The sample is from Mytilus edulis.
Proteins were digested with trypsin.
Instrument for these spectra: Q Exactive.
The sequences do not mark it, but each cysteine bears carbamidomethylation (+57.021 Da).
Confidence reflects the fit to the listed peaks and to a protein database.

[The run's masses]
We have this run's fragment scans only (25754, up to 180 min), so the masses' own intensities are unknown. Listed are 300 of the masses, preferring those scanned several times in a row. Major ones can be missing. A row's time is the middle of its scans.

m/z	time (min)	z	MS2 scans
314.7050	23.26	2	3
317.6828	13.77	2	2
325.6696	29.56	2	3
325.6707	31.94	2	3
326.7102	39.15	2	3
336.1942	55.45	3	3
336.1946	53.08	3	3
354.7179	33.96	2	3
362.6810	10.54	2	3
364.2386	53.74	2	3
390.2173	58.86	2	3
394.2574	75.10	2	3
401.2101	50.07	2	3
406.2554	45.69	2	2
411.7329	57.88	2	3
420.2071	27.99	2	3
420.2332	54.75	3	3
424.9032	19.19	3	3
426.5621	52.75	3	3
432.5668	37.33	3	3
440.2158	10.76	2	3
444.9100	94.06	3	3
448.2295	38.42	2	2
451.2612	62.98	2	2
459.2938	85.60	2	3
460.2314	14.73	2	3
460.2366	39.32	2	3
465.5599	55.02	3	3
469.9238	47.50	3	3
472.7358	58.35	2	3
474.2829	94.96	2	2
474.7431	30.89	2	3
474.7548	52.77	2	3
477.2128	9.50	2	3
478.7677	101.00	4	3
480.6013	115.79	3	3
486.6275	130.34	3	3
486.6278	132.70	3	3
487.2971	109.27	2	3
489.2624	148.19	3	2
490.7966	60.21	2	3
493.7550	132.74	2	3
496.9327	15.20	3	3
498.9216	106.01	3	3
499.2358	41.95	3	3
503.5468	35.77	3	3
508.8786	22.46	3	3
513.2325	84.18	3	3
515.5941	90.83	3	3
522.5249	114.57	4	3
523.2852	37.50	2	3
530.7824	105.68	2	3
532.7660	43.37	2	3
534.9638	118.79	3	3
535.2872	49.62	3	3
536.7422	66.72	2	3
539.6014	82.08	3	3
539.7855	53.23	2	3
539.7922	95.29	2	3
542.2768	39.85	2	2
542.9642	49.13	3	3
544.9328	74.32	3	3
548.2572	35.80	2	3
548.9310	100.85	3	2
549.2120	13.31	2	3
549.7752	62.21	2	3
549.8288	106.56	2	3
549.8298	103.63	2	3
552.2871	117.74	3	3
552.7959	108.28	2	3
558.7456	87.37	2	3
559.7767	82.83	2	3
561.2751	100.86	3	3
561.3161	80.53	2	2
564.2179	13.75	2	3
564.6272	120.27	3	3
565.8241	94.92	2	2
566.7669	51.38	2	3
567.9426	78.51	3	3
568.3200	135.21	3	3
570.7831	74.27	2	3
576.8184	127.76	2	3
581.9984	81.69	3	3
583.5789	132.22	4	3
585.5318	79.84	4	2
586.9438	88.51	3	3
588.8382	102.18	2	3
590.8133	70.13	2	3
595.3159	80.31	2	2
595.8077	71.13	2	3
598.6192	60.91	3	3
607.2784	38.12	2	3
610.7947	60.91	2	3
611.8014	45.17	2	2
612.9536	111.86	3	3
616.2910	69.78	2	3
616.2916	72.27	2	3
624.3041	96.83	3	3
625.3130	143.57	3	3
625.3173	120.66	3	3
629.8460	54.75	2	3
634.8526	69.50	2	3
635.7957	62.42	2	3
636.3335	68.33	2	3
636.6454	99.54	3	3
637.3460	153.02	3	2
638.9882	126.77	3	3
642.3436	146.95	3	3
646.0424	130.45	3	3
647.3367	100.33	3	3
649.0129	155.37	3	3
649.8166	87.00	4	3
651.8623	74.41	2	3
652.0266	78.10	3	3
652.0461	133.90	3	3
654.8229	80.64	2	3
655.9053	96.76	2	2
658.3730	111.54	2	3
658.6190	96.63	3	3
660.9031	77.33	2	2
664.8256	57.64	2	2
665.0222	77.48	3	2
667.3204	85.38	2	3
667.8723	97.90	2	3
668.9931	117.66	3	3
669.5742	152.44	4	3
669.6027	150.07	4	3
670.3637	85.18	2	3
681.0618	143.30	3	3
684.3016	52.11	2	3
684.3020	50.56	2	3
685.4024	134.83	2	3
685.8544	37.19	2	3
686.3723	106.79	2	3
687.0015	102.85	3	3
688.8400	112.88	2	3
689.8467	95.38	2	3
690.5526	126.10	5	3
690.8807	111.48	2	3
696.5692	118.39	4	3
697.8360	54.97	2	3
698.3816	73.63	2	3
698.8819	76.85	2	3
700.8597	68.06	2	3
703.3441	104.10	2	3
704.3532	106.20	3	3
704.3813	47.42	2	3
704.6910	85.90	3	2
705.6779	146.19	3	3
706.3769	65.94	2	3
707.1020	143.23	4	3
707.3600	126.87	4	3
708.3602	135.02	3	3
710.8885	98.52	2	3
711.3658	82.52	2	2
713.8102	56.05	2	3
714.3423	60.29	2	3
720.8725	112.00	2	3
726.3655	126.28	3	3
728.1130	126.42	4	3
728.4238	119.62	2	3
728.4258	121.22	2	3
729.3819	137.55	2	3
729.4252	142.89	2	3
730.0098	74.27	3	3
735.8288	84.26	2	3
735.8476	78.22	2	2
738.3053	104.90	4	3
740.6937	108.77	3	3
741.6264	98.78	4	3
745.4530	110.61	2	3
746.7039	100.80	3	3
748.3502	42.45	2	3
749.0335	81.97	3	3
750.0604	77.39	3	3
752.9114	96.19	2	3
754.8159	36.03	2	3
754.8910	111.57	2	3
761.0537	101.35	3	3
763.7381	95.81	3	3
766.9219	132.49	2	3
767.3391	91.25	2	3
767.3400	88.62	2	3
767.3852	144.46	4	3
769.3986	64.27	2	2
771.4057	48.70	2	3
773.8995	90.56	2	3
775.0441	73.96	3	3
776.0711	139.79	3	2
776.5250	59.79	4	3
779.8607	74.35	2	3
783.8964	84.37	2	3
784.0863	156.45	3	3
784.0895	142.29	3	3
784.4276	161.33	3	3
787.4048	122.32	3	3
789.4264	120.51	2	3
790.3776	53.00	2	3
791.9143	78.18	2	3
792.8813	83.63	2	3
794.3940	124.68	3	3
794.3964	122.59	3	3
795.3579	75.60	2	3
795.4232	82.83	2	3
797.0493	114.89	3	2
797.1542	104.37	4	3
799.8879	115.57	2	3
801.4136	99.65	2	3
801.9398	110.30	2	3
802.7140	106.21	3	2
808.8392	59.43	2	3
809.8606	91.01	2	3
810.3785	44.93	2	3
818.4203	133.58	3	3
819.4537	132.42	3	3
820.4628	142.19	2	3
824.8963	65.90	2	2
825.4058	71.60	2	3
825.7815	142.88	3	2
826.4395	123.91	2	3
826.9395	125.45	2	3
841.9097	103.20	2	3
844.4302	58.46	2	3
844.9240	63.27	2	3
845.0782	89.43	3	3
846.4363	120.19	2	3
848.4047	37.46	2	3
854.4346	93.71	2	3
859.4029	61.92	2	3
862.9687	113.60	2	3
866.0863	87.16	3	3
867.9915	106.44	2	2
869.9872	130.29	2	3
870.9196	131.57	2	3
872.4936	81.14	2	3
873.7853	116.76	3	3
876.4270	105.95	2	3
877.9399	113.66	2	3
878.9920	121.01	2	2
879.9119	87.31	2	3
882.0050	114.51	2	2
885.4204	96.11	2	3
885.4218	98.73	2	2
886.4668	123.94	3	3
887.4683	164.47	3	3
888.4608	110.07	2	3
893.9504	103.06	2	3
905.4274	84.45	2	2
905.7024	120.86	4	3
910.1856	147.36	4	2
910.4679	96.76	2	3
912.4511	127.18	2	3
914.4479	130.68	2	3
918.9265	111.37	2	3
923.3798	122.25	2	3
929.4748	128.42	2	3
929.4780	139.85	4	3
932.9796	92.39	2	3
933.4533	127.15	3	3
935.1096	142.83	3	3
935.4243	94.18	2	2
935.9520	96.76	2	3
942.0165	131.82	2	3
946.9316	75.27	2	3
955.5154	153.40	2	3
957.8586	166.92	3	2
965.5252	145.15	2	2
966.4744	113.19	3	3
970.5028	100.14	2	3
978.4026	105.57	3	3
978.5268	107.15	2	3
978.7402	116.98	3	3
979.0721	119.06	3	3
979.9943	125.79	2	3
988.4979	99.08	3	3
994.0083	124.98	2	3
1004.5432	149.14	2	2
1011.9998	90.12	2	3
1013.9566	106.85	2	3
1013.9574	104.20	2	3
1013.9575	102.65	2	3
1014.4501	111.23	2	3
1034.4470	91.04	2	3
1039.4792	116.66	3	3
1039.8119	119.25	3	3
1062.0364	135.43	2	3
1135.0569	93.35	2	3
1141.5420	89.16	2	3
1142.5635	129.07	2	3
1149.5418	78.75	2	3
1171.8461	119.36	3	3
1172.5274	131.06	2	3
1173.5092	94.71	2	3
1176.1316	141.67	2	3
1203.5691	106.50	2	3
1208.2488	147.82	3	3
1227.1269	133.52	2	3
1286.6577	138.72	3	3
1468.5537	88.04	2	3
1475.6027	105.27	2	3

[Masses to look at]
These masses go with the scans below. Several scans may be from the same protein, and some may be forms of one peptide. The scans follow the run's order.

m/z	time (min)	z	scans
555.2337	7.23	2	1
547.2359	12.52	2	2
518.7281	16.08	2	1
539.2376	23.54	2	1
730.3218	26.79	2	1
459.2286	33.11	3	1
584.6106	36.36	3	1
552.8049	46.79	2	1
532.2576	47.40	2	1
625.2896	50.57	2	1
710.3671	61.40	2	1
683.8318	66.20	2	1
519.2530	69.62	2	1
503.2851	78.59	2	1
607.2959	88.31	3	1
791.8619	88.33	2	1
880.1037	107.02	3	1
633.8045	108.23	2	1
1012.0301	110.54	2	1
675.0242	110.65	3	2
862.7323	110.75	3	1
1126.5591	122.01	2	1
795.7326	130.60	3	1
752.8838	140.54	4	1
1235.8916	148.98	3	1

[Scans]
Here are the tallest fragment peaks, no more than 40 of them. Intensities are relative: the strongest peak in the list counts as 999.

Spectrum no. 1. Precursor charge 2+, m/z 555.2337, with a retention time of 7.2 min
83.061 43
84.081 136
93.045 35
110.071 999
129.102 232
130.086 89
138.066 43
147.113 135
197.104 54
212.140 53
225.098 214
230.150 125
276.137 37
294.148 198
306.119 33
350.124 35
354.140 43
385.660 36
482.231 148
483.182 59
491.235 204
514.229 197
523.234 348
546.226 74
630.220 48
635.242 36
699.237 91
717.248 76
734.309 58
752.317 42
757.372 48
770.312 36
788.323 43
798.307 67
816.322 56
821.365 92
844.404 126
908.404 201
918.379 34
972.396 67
Annotated peaks:
* 84.081 = Imm-K-NH3
* 110.071 = Imm-H
* 129.102 = y1-H2O
* 130.086 = y1-NH3
* 147.113 = y1
* 197.104 = a2
* 225.098 = b2
* 230.150 = y2-CH4SO
* 276.137 = y2-H2O
* 294.148 = y2
* 350.124 = b6-H2O²⁺
* 354.140 = b3
* 483.182 = b4
* 523.234 = p-CH4SO²⁺
* 546.226 = p-H2O²⁺
* 630.220 = b5
* 699.237 = b6-H2O
* 717.248 = b6
* 752.317 = b7-CH4SO
* 788.323 = a7
* 798.307 = b7-H2O
* 816.322 = b7
* 821.365 = y7-CH4SO
* 908.404 = y8-CH4SO
* 972.396 = y8
Call: HSEEM(ox)SVM(ox)K
Est. probability: 99%

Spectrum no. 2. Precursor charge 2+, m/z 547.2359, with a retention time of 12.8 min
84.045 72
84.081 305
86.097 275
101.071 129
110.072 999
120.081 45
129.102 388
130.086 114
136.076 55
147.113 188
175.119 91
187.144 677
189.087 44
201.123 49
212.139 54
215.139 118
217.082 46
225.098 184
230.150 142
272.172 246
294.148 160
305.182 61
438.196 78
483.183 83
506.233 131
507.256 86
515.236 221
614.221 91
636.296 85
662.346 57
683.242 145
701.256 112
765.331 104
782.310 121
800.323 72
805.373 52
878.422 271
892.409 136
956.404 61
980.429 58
Against scan 1, this peptide measures about 16.00 Da lighter. Recurring here: that scan's b2, b4, y1 and y2. Shifted by that mass: that scan's b5 to 614.221, b6 to 701.256, b7 to 800.323, y8 to 956.404.
Annotated peaks:
* 84.045 = Imm-E-H2O
* 84.081 = Imm-K-NH3
* 110.072 = Imm-H
* 129.102 = y1-H2O
* 130.086 = y1-NH3
* 147.113 = y1
* 225.098 = b2
* 230.150 = y2-CH4SO
* 294.148 = y2
* 483.183 = b4
* 515.236 = p-CH4SO²⁺
* 614.221 = b5
* 683.242 = b6-H2O
* 701.256 = b6
* 782.310 = b7-H2O
* 800.323 = b7
* 805.373 = y7-CH4SO
* 892.409 = y8-CH4SO
* 956.404 = y8
Call: HSEEMSVM(ox)K
Est. probability: 99%

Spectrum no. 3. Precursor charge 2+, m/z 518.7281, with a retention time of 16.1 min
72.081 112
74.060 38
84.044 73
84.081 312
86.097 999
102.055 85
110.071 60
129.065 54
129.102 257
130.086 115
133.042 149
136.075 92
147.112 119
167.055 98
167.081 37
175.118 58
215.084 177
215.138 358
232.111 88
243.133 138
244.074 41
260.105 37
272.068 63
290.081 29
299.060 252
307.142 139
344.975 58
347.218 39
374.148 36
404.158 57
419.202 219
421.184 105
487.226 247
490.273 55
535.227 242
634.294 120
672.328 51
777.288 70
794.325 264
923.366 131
Annotated peaks:
* 72.081 = Imm-V
* 84.044 = Imm-E-H2O
* 84.081 = Imm-K-NH3
* 86.097 = Imm-L/I
* 102.055 = Imm-E
* 129.102 = y1-H2O
* 130.086 = y1-NH3
* 133.042 = Imm-C(cam)
* 147.112 = y1
* 215.138 = a2
* 232.111 = CV-CO internal
* 243.133 = b2
* 260.105 = CV internal
* 272.068 = EC-H2O internal
* 290.081 = EC internal
* 307.142 = y2
* 374.148 = CVN internal
* 404.158 = y3-NH3
* 421.184 = y3
* 535.227 = y4
* 634.294 = y5
* 794.325 = y6
* 923.366 = y7
Call: IECVNNCK
Est. probability: 99%

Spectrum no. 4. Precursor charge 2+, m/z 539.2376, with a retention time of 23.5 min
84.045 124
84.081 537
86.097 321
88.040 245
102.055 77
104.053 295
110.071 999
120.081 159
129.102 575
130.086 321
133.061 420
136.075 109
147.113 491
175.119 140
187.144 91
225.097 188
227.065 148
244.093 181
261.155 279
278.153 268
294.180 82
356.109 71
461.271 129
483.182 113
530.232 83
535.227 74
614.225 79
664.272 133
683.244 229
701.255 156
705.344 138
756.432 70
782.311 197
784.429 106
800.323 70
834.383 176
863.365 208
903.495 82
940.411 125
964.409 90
Relative to scan 2, the neutral mass is about 16.00 Da lighter. Recurring here: scan 2's b2, b4, b5, b6, b7 and y1. Moved by the same mass: that scan's y2 to 278.153, y8 to 940.411.
Annotated peaks:
* 84.045 = Imm-E-H2O
* 84.081 = Imm-K-NH3
* 102.055 = Imm-E
* 104.053 = Imm-M
* 110.071 = Imm-H
* 129.102 = y1-H2O
* 130.086 = y1-NH3
* 147.113 = y1
* 225.097 = b2
* 278.153 = y2
* 483.182 = b4
* 530.232 = p-H2O²⁺
* 614.225 = b5
* 683.244 = b6-H2O
* 701.255 = b6
* 782.311 = b7-H2O
* 800.323 = b7
* 940.411 = y8
Call: HSEEMSVMK
Est. probability: 99%

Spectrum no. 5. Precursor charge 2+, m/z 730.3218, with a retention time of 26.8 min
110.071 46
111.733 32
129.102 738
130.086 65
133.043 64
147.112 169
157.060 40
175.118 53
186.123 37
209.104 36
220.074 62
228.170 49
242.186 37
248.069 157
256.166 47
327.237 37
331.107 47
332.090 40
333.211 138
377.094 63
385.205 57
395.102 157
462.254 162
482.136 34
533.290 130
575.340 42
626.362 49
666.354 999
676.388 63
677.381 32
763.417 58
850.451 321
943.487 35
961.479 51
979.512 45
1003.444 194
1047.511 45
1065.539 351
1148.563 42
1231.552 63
Annotated peaks:
* 129.102 = y1-H2O
* 130.086 = y1-NH3
* 133.043 = a1
* 147.112 = y1
* 220.074 = a2
* 228.170 = y2-H2O
* 248.069 = b2
* 331.107 = b3-CH4SO
* 333.211 = y3
* 377.094 = b3-H2O
* 395.102 = b3
* 462.254 = y4
* 482.136 = b4
* 575.340 = y5
* 676.388 = y6
* 763.417 = y7
* 850.451 = y8
* 961.479 = y9-NH3
* 1065.539 = y10
Call: CSM(ox)SQSSTIESVK
Est. probability: 99%

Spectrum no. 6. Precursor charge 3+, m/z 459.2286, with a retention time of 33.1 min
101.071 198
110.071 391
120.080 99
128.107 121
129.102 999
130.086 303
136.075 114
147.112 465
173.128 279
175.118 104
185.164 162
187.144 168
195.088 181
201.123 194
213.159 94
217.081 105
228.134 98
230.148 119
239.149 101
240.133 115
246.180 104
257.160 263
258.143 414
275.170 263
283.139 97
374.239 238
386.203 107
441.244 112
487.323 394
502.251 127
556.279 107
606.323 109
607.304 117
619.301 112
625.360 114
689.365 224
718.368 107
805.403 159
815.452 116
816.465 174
Annotated peaks:
* 110.071 = Imm-H
* 129.102 = y1-H2O
* 130.086 = y1-NH3
* 147.112 = y1
* 173.128 = a2
* 201.123 = b2
* 230.148 = a3
* 240.133 = b3-H2O
* 246.180 = y2
* 258.143 = b3
* 502.251 = y9²⁺
* 606.323 = y6
* 689.365 = y7-CH4SO
Call: VTGDLHM(ox)GGVM(ox)VK
Est. probability: 99%

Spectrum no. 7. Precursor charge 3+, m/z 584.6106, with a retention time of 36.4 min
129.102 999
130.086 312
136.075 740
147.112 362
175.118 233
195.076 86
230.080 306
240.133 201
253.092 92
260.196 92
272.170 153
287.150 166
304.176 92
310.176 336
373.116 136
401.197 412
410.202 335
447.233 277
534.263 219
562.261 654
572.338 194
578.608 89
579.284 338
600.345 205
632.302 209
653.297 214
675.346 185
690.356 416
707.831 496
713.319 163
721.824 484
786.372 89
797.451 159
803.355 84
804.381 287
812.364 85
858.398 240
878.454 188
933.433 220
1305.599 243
Annotated peaks:
* 129.102 = y1-H2O
* 130.086 = y1-NH3
* 136.075 = Imm-Y
* 147.112 = y1
* 253.092 = DH internal
* 287.150 = b2-NH3
* 304.176 = b2
* 310.176 = y2
* 401.197 = b6-H2O²⁺
* 410.202 = b6²⁺
* 447.233 = y3
* 534.263 = a4
* 562.261 = b4
* 578.608 = p-H2O³⁺
* 653.297 = b10²⁺
* 675.346 = y5
* 690.356 = b5
* 713.319 = b11-NH3²⁺
* 721.824 = b11²⁺
* 786.372 = y6-H2O
* 803.355 = b12²⁺
* 804.381 = y6
* 933.433 = y7
* 1305.599 = b10
Call: FREEKEEELDHYK
Est. probability: 99%

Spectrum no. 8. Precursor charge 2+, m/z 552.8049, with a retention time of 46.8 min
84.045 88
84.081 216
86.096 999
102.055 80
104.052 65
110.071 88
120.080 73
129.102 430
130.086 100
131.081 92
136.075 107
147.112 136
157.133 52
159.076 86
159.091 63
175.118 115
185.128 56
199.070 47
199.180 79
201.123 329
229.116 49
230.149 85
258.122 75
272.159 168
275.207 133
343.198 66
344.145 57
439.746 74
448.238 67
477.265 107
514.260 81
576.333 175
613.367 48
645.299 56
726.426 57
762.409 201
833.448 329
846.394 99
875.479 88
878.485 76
Annotated peaks:
* 84.081 = Imm-K-NH3
* 86.096 = Imm-L/I
* 129.102 = y1-H2O
* 130.086 = y1-NH3
* 131.081 = a2
* 147.112 = y1
* 157.133 = IA-CO internal
* 159.076 = b2
* 159.091 = Imm-W
* 185.128 = IA internal
* 258.122 = AW internal
* 272.159 = b3
* 275.207 = y2
* 343.198 = b4
* 477.265 = y4
* 576.333 = y5
* 762.409 = y6
* 833.448 = y7
Call: TGIAWVSDKK
Est. probability: 99%

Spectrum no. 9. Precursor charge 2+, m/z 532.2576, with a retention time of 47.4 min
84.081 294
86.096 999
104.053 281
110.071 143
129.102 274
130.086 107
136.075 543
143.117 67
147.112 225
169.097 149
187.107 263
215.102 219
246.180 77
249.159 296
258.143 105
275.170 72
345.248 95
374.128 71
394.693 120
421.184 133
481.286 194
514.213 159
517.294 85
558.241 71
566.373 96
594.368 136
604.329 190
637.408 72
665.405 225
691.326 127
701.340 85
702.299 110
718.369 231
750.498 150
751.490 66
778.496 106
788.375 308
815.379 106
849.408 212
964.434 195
Annotated peaks:
* 84.081 = Imm-K-NH3
* 104.053 = Imm-M
* 129.102 = y1-H2O
* 130.086 = y1-NH3
* 147.112 = y1
* 187.107 = a2
* 215.102 = b2
* 246.180 = y2
* 345.248 = y3
* 374.128 = NSGD internal
* 517.294 = y5
* 604.329 = y6
* 701.340 = y7-NH3
* 718.369 = y7
* 849.408 = y8
* 964.434 = y9
Call: VDMNSGDVVK
Est. probability: 99%

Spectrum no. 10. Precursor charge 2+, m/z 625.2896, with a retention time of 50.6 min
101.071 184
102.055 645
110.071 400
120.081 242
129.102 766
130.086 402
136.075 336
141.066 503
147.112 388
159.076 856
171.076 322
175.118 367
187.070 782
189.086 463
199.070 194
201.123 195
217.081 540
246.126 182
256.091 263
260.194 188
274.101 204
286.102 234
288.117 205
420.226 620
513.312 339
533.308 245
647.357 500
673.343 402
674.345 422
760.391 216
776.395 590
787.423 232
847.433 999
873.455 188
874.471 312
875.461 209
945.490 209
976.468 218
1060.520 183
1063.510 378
Annotated peaks:
* 102.055 = Imm-E
* 129.102 = y1-H2O
* 130.086 = y1-NH3
* 147.112 = y1
* 159.076 = a2
* 187.070 = b2
* 189.086 = ES-CO internal
* 199.070 = ES-H2O internal
* 217.081 = ES internal
* 256.091 = b3-H2O
* 260.194 = y2
* 274.101 = b3
* 288.117 = SEA internal
* 420.226 = y3
* 533.308 = y4
* 647.357 = y5
* 776.395 = y6
* 847.433 = y7
* 976.468 = y8
* 1063.510 = y9
Call: GESEAENLCIK
Est. probability: 99%

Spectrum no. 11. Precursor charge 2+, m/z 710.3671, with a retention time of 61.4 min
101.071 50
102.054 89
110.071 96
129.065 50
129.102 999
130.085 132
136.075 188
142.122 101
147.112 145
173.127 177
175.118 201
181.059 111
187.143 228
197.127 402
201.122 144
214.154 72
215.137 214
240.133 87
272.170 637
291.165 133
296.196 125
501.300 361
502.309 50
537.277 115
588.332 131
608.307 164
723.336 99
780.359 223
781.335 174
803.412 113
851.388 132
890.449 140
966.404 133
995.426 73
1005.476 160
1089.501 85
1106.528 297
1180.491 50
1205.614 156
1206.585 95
Annotated peaks:
* 129.102 = y1-H2O
* 130.085 = y1-NH3
* 147.112 = y1
* 187.143 = a2
* 197.127 = b2-H2O
* 215.137 = b2
* 291.165 = y3
* 296.196 = b3-H2O
* 501.300 = y5
* 588.332 = y6
* 803.412 = y8
* 890.449 = y9
* 1005.476 = y10
* 1089.501 = y11-NH3
* 1106.528 = y11
Call: ITVTDSTNSPLSGK
Est. probability: 99%

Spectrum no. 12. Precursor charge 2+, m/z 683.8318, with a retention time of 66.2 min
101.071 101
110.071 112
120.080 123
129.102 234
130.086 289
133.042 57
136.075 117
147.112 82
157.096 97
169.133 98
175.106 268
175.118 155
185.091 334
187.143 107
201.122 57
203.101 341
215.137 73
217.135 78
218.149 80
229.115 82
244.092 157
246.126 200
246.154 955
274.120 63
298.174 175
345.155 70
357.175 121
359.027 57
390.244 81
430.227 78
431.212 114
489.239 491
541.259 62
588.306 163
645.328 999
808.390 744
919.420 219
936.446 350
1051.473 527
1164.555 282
Annotated peaks:
* 101.071 = Imm-Q
* 129.102 = GV-CO internal
* 136.075 = Imm-Y
* 157.096 = GV internal
* 175.106 = a2
* 175.118 = y1
* 185.091 = b2-H2O
* 187.143 = TL-CO internal
* 201.122 = LD-CO internal
* 203.101 = b2
* 215.137 = TL internal
* 229.115 = LD internal
* 244.092 = DQ internal
* 246.154 = y2
* 298.174 = b3-H2O
* 357.175 = LDQ internal
* 431.212 = b4
* 489.239 = y5
* 541.259 = b5-H2O
* 588.306 = y6
* 645.328 = y7
* 808.390 = y8
* 919.420 = y9-NH3
* 936.446 = y9
* 1051.473 = y10
* 1164.555 = y11
Call: TTLDQYGVGADAR
Est. probability: 99%

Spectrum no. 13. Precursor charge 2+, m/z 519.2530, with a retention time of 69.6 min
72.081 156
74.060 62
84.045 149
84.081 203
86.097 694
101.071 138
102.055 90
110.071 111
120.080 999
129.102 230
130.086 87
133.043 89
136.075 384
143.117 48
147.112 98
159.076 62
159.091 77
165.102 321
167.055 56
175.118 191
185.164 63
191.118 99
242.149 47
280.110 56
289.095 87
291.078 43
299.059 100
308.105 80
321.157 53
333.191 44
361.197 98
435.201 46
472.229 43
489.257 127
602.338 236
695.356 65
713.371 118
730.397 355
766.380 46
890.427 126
Annotated peaks:
* 84.045 = Imm-Q-NH3
* 86.097 = Imm-L/I
* 101.071 = Imm-Q
* 120.080 = Imm-F
* 133.043 = Imm-C(cam)
* 159.091 = Imm-W
* 175.118 = y1
* 242.149 = QL internal
* 280.110 = a2
* 289.095 = CQ internal
* 308.105 = b2
* 361.197 = y2
* 472.229 = y3-NH3
* 489.257 = y3
* 602.338 = y4
* 713.371 = y5-NH3
* 730.397 = y5
* 890.427 = y6
Call: FCQLQWR
Est. probability: 99%

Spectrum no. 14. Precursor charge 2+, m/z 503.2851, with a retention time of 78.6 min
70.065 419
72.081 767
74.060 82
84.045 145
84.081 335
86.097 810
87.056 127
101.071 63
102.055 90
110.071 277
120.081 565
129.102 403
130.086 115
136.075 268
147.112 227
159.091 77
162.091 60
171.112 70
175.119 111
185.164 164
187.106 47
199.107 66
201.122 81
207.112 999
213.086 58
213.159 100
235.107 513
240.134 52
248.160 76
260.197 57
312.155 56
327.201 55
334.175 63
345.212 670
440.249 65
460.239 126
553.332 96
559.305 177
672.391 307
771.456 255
Annotated peaks:
* 70.065 = Imm-P
* 72.081 = Imm-V
* 74.060 = Imm-T
* 84.081 = Imm-K-NH3
* 86.097 = Imm-L/I
* 120.081 = Imm-F
* 129.102 = y1-H2O
* 130.086 = y1-NH3
* 147.112 = y1
* 171.112 = PT-CO internal
* 185.164 = VI-CO internal
* 199.107 = PT internal
* 207.112 = a2
* 213.086 = DP internal
* 213.159 = VI internal
* 235.107 = b2
* 248.160 = y2
* 312.155 = VDP internal
* 327.201 = y3-H2O
* 334.175 = b3
* 345.212 = y3
* 460.239 = y4
* 559.305 = y5
* 672.391 = y6
* 771.456 = y7
Call: SFVIVDPTK
Est. probability: 99%

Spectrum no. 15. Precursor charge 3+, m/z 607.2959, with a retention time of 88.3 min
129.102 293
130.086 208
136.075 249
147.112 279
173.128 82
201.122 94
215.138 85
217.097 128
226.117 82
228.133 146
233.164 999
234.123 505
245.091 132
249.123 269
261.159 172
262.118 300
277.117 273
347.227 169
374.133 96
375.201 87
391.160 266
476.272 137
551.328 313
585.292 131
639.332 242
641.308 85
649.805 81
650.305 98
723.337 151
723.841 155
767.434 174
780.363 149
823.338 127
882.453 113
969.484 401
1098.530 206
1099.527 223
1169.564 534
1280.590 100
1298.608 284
Annotated peaks:
* 129.102 = y1-H2O
* 130.086 = y1-NH3
* 136.075 = Imm-Y
* 147.112 = y1
* 173.128 = SI-CO internal
* 201.122 = SI internal
* 228.133 = LN internal
* 233.164 = a2
* 234.123 = NF-CO internal
* 249.123 = FE-CO internal
* 261.159 = b2
* 262.118 = NF internal
* 277.117 = FE internal
* 347.227 = y3
* 375.201 = b3
* 391.160 = NFE internal
* 476.272 = y4
* 585.292 = y10²⁺
* 639.332 = y5
* 649.805 = y11²⁺
* 650.305 = y11²⁺ 13C
* 723.337 = y12²⁺
* 723.841 = y12²⁺ 13C
* 767.434 = y6
* 780.363 = y13²⁺
* 882.453 = y7
* 969.484 = y8
* 1098.530 = y9
* 1099.527 = y9 13C
* 1169.564 = y10
* 1280.590 = y11-H2O
* 1298.608 = y11
Call: FLNFEAESDKYESIK
Est. probability: 99%

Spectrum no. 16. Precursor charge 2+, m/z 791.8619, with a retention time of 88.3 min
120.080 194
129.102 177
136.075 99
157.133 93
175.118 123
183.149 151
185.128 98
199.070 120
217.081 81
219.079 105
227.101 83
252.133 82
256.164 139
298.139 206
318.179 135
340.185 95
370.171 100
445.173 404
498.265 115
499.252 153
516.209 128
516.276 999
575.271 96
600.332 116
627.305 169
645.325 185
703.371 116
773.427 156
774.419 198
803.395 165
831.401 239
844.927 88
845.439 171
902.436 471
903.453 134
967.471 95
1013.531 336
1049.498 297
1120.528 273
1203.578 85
Annotated peaks:
* 120.080 = Imm-F
* 129.102 = y1-H2O
* 199.070 = b2-H2O
* 217.081 = b2
* 219.079 = M(ox)A internal
* 227.101 = EP internal
* 298.139 = b3-H2O
* 318.179 = y3
* 370.171 = PTGN internal
* 445.173 = b4-H2O
* 498.265 = y5-H2O
* 499.252 = y5-NH3
* 516.209 = b5-H2O
* 516.276 = y5
* 627.305 = y6-H2O
* 645.325 = y6
* 831.401 = y7
* 902.436 = y8
* 1049.498 = y9
* 1120.528 = y10
* 1203.578 = y11-CH4SO
Call: ESVM(ox)AFAWEPTGNK
Est. probability: 99%

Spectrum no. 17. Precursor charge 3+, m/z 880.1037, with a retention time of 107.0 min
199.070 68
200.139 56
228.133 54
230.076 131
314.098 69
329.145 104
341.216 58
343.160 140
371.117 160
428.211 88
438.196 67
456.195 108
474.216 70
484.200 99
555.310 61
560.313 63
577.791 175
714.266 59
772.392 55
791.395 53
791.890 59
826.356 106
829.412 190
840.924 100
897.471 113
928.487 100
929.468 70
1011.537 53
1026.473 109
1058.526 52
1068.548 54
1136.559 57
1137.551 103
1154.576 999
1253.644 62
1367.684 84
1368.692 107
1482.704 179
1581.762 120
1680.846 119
Annotated peaks:
* 199.070 = b2-H2O
* 200.139 = NI-CO internal
* 228.133 = NI internal
* 230.076 = DN internal
* 314.098 = b3-H2O
* 329.145 = VDN internal
* 341.216 = NII internal
* 343.160 = IDN internal
* 371.117 = b4-H2O
* 428.211 = VVDN internal
* 484.200 = b5-H2O
* 560.313 = y4
* 577.791 = y10²⁺
* 772.392 = y6
* 791.395 = y14²⁺
* 791.890 = y14²⁺ 13C
* 826.356 = b8-H2O
* 829.412 = y7
* 840.924 = y15²⁺
* 897.471 = y16²⁺
* 928.487 = y8
* 1068.548 = y19²⁺
* 1136.559 = y10-H2O
* 1137.551 = y10-NH3
* 1154.576 = y10
* 1253.644 = y11
* 1367.684 = y12
* 1368.692 = y12 13C
* 1482.704 = y13
* 1680.846 = y15
Call: ESDGIDNIIVVDNVPEVGPDRQEK with an M+1 precursor
Est. probability: 90%

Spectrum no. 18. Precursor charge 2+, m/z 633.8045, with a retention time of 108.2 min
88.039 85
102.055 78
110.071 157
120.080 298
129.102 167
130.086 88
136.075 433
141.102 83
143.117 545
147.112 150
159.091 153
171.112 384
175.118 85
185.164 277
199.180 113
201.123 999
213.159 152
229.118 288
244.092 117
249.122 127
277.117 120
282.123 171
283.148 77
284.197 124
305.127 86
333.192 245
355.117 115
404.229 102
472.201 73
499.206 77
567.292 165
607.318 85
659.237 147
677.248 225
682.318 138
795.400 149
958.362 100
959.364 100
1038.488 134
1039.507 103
Annotated peaks:
* 88.039 = a1
* 102.055 = Imm-E
* 129.102 = y1-H2O
* 130.086 = y1-NH3
* 136.075 = Imm-Y
* 147.112 = y1
* 159.091 = Imm-W
* 201.123 = a2
* 229.118 = b2
* 244.092 = NE internal
* 333.192 = y2
* 404.229 = y3
* 472.201 = b4
* 567.292 = y4
* 682.318 = y5
* 795.400 = y6
* 1038.488 = y8
Call: DLNELDYAWK
Est. probability: 99%

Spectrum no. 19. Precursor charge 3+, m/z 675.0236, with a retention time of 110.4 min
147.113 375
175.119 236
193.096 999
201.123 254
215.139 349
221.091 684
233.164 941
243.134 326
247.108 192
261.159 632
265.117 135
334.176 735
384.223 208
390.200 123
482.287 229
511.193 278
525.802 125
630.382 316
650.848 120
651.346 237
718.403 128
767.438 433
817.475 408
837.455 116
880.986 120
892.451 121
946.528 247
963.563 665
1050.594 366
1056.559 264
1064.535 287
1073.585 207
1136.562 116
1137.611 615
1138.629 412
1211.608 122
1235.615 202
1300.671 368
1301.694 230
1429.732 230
Annotated peaks:
* 147.113 = y1
* 193.096 = a2
* 215.139 = IE-CO internal
* 221.091 = b2
* 233.164 = IF-CO internal
* 243.134 = IE internal
* 261.159 = IF internal
* 334.176 = b3
* 384.223 = y7²⁺
* 390.200 = FIE internal
* 482.287 = y9²⁺
* 525.802 = y10²⁺
* 630.382 = y6
* 650.848 = y12²⁺
* 767.438 = y7
* 946.528 = y9-NH3
* 963.563 = y9
* 1050.594 = y10
* 1429.732 = y13
Call: GYIFIEYSSPVHALEAVK
Est. probability: 99%

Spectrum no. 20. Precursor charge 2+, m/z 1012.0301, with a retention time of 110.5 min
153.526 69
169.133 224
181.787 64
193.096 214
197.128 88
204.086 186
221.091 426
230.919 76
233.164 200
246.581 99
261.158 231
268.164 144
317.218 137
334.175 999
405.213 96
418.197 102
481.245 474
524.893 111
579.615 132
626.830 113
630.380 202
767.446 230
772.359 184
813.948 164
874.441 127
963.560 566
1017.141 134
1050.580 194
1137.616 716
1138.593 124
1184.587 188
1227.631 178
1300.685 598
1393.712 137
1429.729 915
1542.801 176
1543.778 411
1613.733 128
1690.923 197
Same neutral mass as scan 19, at another charge and at about the same time. The peaks in common include that scan's b2, b3, y6, y7, y9, y10 and y13.
Annotated peaks:
* 169.133 = PV-CO internal
* 193.096 = a2
* 197.128 = PV internal
* 221.091 = b2
* 233.164 = IF-CO internal
* 261.158 = IF internal
* 317.218 = y3
* 334.175 = b3
* 481.245 = b4
* 630.380 = y6
* 767.446 = y7
* 963.560 = y9
* 1050.580 = y10
* 1137.616 = y11
* 1300.685 = y12
* 1429.729 = y13
* 1542.801 = y14
Call: GYIFIEYSSPVHALEAVK
Est. probability: 99%

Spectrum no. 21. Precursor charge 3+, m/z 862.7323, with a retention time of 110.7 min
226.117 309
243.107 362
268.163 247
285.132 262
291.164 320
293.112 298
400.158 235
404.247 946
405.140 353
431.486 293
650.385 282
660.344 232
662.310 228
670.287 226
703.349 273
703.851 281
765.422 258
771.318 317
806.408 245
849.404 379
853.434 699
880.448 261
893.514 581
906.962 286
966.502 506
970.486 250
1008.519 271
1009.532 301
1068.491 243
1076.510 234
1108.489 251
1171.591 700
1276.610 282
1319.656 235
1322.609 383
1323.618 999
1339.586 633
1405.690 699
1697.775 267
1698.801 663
Annotated peaks:
* 243.107 = b3
* 291.164 = y3
* 404.247 = y4
* 405.140 = QM(ox)E internal
* 650.385 = y6
* 703.349 = y12²⁺
* 703.851 = y12²⁺ 13C
* 849.404 = y14²⁺
* 893.514 = y8
* 1008.519 = y9
* 1171.591 = y10
* 1405.690 = y12
* 1697.775 = y14
Call: AGNQM(ox)EQIYESFYDKDFVLGSK with an M+1 precursor
Est. probability: 75%
Lower-ranked matches: AGNQM(ox)EQ(deam)IYESFYDKDFVLGSK, 10%

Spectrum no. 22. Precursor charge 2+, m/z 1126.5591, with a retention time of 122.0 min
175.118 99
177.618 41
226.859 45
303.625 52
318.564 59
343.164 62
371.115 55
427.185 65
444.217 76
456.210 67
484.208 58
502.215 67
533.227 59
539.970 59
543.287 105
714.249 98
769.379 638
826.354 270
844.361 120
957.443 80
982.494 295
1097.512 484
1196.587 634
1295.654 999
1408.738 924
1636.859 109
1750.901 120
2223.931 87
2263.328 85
Annotated peaks:
* 175.118 = y1
* 371.115 = b4-H2O
* 444.217 = y4
* 484.208 = b5-H2O
* 502.215 = b5
* 543.287 = y5
* 714.249 = b7-NH3
* 769.379 = y7
* 826.354 = b8-H2O
* 844.361 = b8
* 957.443 = b9
* 982.494 = y9
* 1097.512 = y10
* 1196.587 = y11
* 1295.654 = y12
* 1408.738 = y13
* 1750.901 = y16
Call: ESDGIDNIIVVDNVPEVGPDR
Est. probability: 99%

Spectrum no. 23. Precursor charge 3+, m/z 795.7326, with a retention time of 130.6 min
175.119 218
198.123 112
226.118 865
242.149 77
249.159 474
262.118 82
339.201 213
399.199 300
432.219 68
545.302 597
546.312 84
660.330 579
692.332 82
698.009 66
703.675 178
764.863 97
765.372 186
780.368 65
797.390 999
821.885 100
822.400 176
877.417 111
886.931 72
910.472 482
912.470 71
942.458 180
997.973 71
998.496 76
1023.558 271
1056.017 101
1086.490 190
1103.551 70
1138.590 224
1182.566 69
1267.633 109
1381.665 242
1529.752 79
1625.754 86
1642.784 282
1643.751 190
Annotated peaks:
* 175.119 = y1
* 198.123 = PQ-CO internal
* 226.118 = PQ internal
* 242.149 = QL internal
* 249.159 = a2
* 262.118 = NF internal
* 339.201 = LPQ internal
* 399.199 = y6²⁺
* 432.219 = y3
* 545.302 = y4
* 660.330 = y5
* 764.863 = y12²⁺
* 780.368 = y6-NH3
* 797.390 = y6
* 821.885 = y13²⁺
* 877.417 = y14-NH3²⁺
* 910.472 = y7
* 942.458 = y15²⁺
* 997.973 = y16-NH3²⁺
* 1023.558 = y8
* 1138.590 = y9
* 1267.633 = y10
* 1381.665 = y11
* 1625.754 = y13-NH3
* 1642.784 = y13
Call: YLPQLQNFNEDLLHDLQER
Est. probability: 99%

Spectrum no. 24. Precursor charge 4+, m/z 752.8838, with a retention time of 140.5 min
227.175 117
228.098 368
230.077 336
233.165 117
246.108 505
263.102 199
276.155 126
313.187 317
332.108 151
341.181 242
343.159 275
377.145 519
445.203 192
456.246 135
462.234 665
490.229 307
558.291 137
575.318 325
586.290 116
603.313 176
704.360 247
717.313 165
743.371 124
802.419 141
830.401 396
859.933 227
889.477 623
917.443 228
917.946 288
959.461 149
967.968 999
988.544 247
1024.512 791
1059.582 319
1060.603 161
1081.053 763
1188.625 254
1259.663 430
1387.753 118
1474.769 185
Annotated peaks:
* 227.175 = IL internal
* 228.098 = b3-H2O
* 230.077 = DN internal
* 246.108 = b3
* 263.102 = FD internal
* 276.155 = y2
* 332.108 = TDD internal
* 341.181 = b4-H2O
* 343.159 = DNI internal
* 377.145 = FDN internal
* 445.203 = y3-NH3
* 456.246 = DNIL internal
* 462.234 = y3
* 490.229 = IFDN internal
* 558.291 = y4-NH3
* 575.318 = y4
* 704.360 = y5
* 717.313 = b7-H2O
* 802.419 = y14²⁺
* 830.401 = b8-H2O
* 859.933 = y15²⁺
* 889.477 = y7
* 917.443 = y16²⁺
* 917.946 = y16²⁺ 13C
* 959.461 = y17-NH3²⁺
* 967.968 = y17²⁺
* 988.544 = y8
* 1024.512 = y18²⁺
* 1059.582 = y9
* 1081.053 = y19²⁺
* 1188.625 = y10
* 1259.663 = y11
* 1387.753 = y12
Call: SGTIFDNILITDDESKAEAVGKELWEK
Est. probability: 75%

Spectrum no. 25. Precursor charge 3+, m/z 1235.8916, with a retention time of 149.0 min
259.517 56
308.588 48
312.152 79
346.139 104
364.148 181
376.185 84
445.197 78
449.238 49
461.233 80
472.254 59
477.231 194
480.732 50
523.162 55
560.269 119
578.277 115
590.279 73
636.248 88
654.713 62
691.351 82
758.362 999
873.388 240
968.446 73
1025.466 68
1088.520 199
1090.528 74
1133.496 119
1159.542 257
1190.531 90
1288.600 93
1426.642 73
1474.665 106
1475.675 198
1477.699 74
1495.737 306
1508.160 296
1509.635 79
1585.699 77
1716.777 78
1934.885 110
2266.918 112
Annotated peaks: no assignments
Call: no reliable match

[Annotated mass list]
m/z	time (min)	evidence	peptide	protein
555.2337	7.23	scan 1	HSEEM(ox)SVM(ox)K	FERMT2 (A0A8S3PYD6)
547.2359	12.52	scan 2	HSEEMSVM(ox)K	FERMT2 (A0A8S3PYD6)
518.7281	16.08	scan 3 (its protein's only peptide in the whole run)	IECVNNCK	PRKCSH (A0A8S3T7Z8) (rests on one peptide)
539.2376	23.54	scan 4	HSEEMSVMK	FERMT2 (A0A8S3PYD6)
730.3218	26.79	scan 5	CSM(ox)SQSSTIESVK	Reverse transcriptase domain-containing protein (A0A8S3SXN3)
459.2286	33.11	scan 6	VTGDLHM(ox)GGVM(ox)VK	FERMT2 (A0A8S3PYD6)
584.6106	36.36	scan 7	FREEKEEELDHYK	Eukaryotic translation initiation factor 3 subunit B (A0A8S3RQG0)
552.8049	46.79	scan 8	TGIAWVSDKK	Cell cycle control protein 50A,CDC50 family protein chat-1,ALA-interacting subunit 3,Cell cycle control protein 50B,Cell cycle control protein 50C,ALA-interacting subunit 1 (A0A8S3VNC4)
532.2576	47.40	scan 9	VDMNSGDVVK	FERMT2 (A0A8S3PYD6)
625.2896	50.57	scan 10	GESEAENLCIK	PI4KA (A0A8S3TXU0)
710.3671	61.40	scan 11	ITVTDSTNSPLSGK	PI4KA (A0A8S3TXU0)
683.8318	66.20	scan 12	TTLDQYGVGADAR	FERMT2 (A0A8S3PYD6)
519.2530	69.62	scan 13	FCQLQWR	Eukaryotic translation initiation factor 3 subunit B (A0A8S3RQG0)
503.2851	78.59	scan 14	SFVIVDPTK	KDM8 (A0A8S3QSZ6)
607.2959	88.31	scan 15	FLNFEAESDKYESIK	Zinc finger FYVE domain-containing protein 21 (A0A8S3SX17)
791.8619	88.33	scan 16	ESVM(ox)AFAWEPTGNK	Eukaryotic translation initiation factor 3 subunit B (A0A8S3RQG0)
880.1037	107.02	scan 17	ESDGIDNIIVVDNVPEVGPDRQEK with an M+1 precursor	Eukaryotic translation initiation factor 3 subunit B (A0A8S3RQG0)
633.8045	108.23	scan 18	DLNELDYAWK	Reverse transcriptase domain-containing protein (A0A8S3SXN3)
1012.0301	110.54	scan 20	GYIFIEYSSPVHALEAVK	Eukaryotic translation initiation factor 3 subunit B (A0A8S3RQG0)
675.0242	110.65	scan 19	GYIFIEYSSPVHALEAVK	Eukaryotic translation initiation factor 3 subunit B (A0A8S3RQG0)
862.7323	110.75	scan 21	AGNQM(ox)EQIYESFYDKDFVLGSK with an M+1 precursor (uncertain)	FGD5_6 (A0A8S3SDR0)
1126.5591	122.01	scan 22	ESDGIDNIIVVDNVPEVGPDR	Eukaryotic translation initiation factor 3 subunit B (A0A8S3RQG0)
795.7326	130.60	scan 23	YLPQLQNFNEDLLHDLQER	FGD5_6 (A0A8S3SDR0)
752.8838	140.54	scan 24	SGTIFDNILITDDESKAEAVGKELWEK (uncertain)	-
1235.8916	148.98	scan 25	unknown	-

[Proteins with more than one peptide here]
- Scans 1, 2, 4, 6, 9 and 12: 4 peptides of FERMT2 (MEDL_4522, A0A8S3PYD6). These scans cover residues 24-36, 66-78, 123-131 and 589-598 of its 672 residues.
- Scans 5 and 18: 2 peptides of Reverse transcriptase domain-containing protein (MEDL_39493, A0A8S3SXN3). These scans cover residues 110-119 and 142-154 of its 508 residues.
- Scans 7, 13, 16, 17, 19, 20 and 22: 6 peptides of Eukaryotic translation initiation factor 3 subunit B (MEDL_25390, A0A8S3RQG0). These scans cover residues 59-82, 111-128, 453-466, 588-594 and 649-661 of its 699 residues.
- Scans 10 and 11: 2 peptides of PI4KA (MEDL_48710, A0A8S3TXU0). These scans cover residues 434-444 and 518-531 of its 1492 residues.
- Scans 21 and 23: 2 peptides of FGD5_6 (MEDL_29958, A0A8S3SDR0). These scans cover residues 1120-1138 and 1393-1414 of its 1618 residues.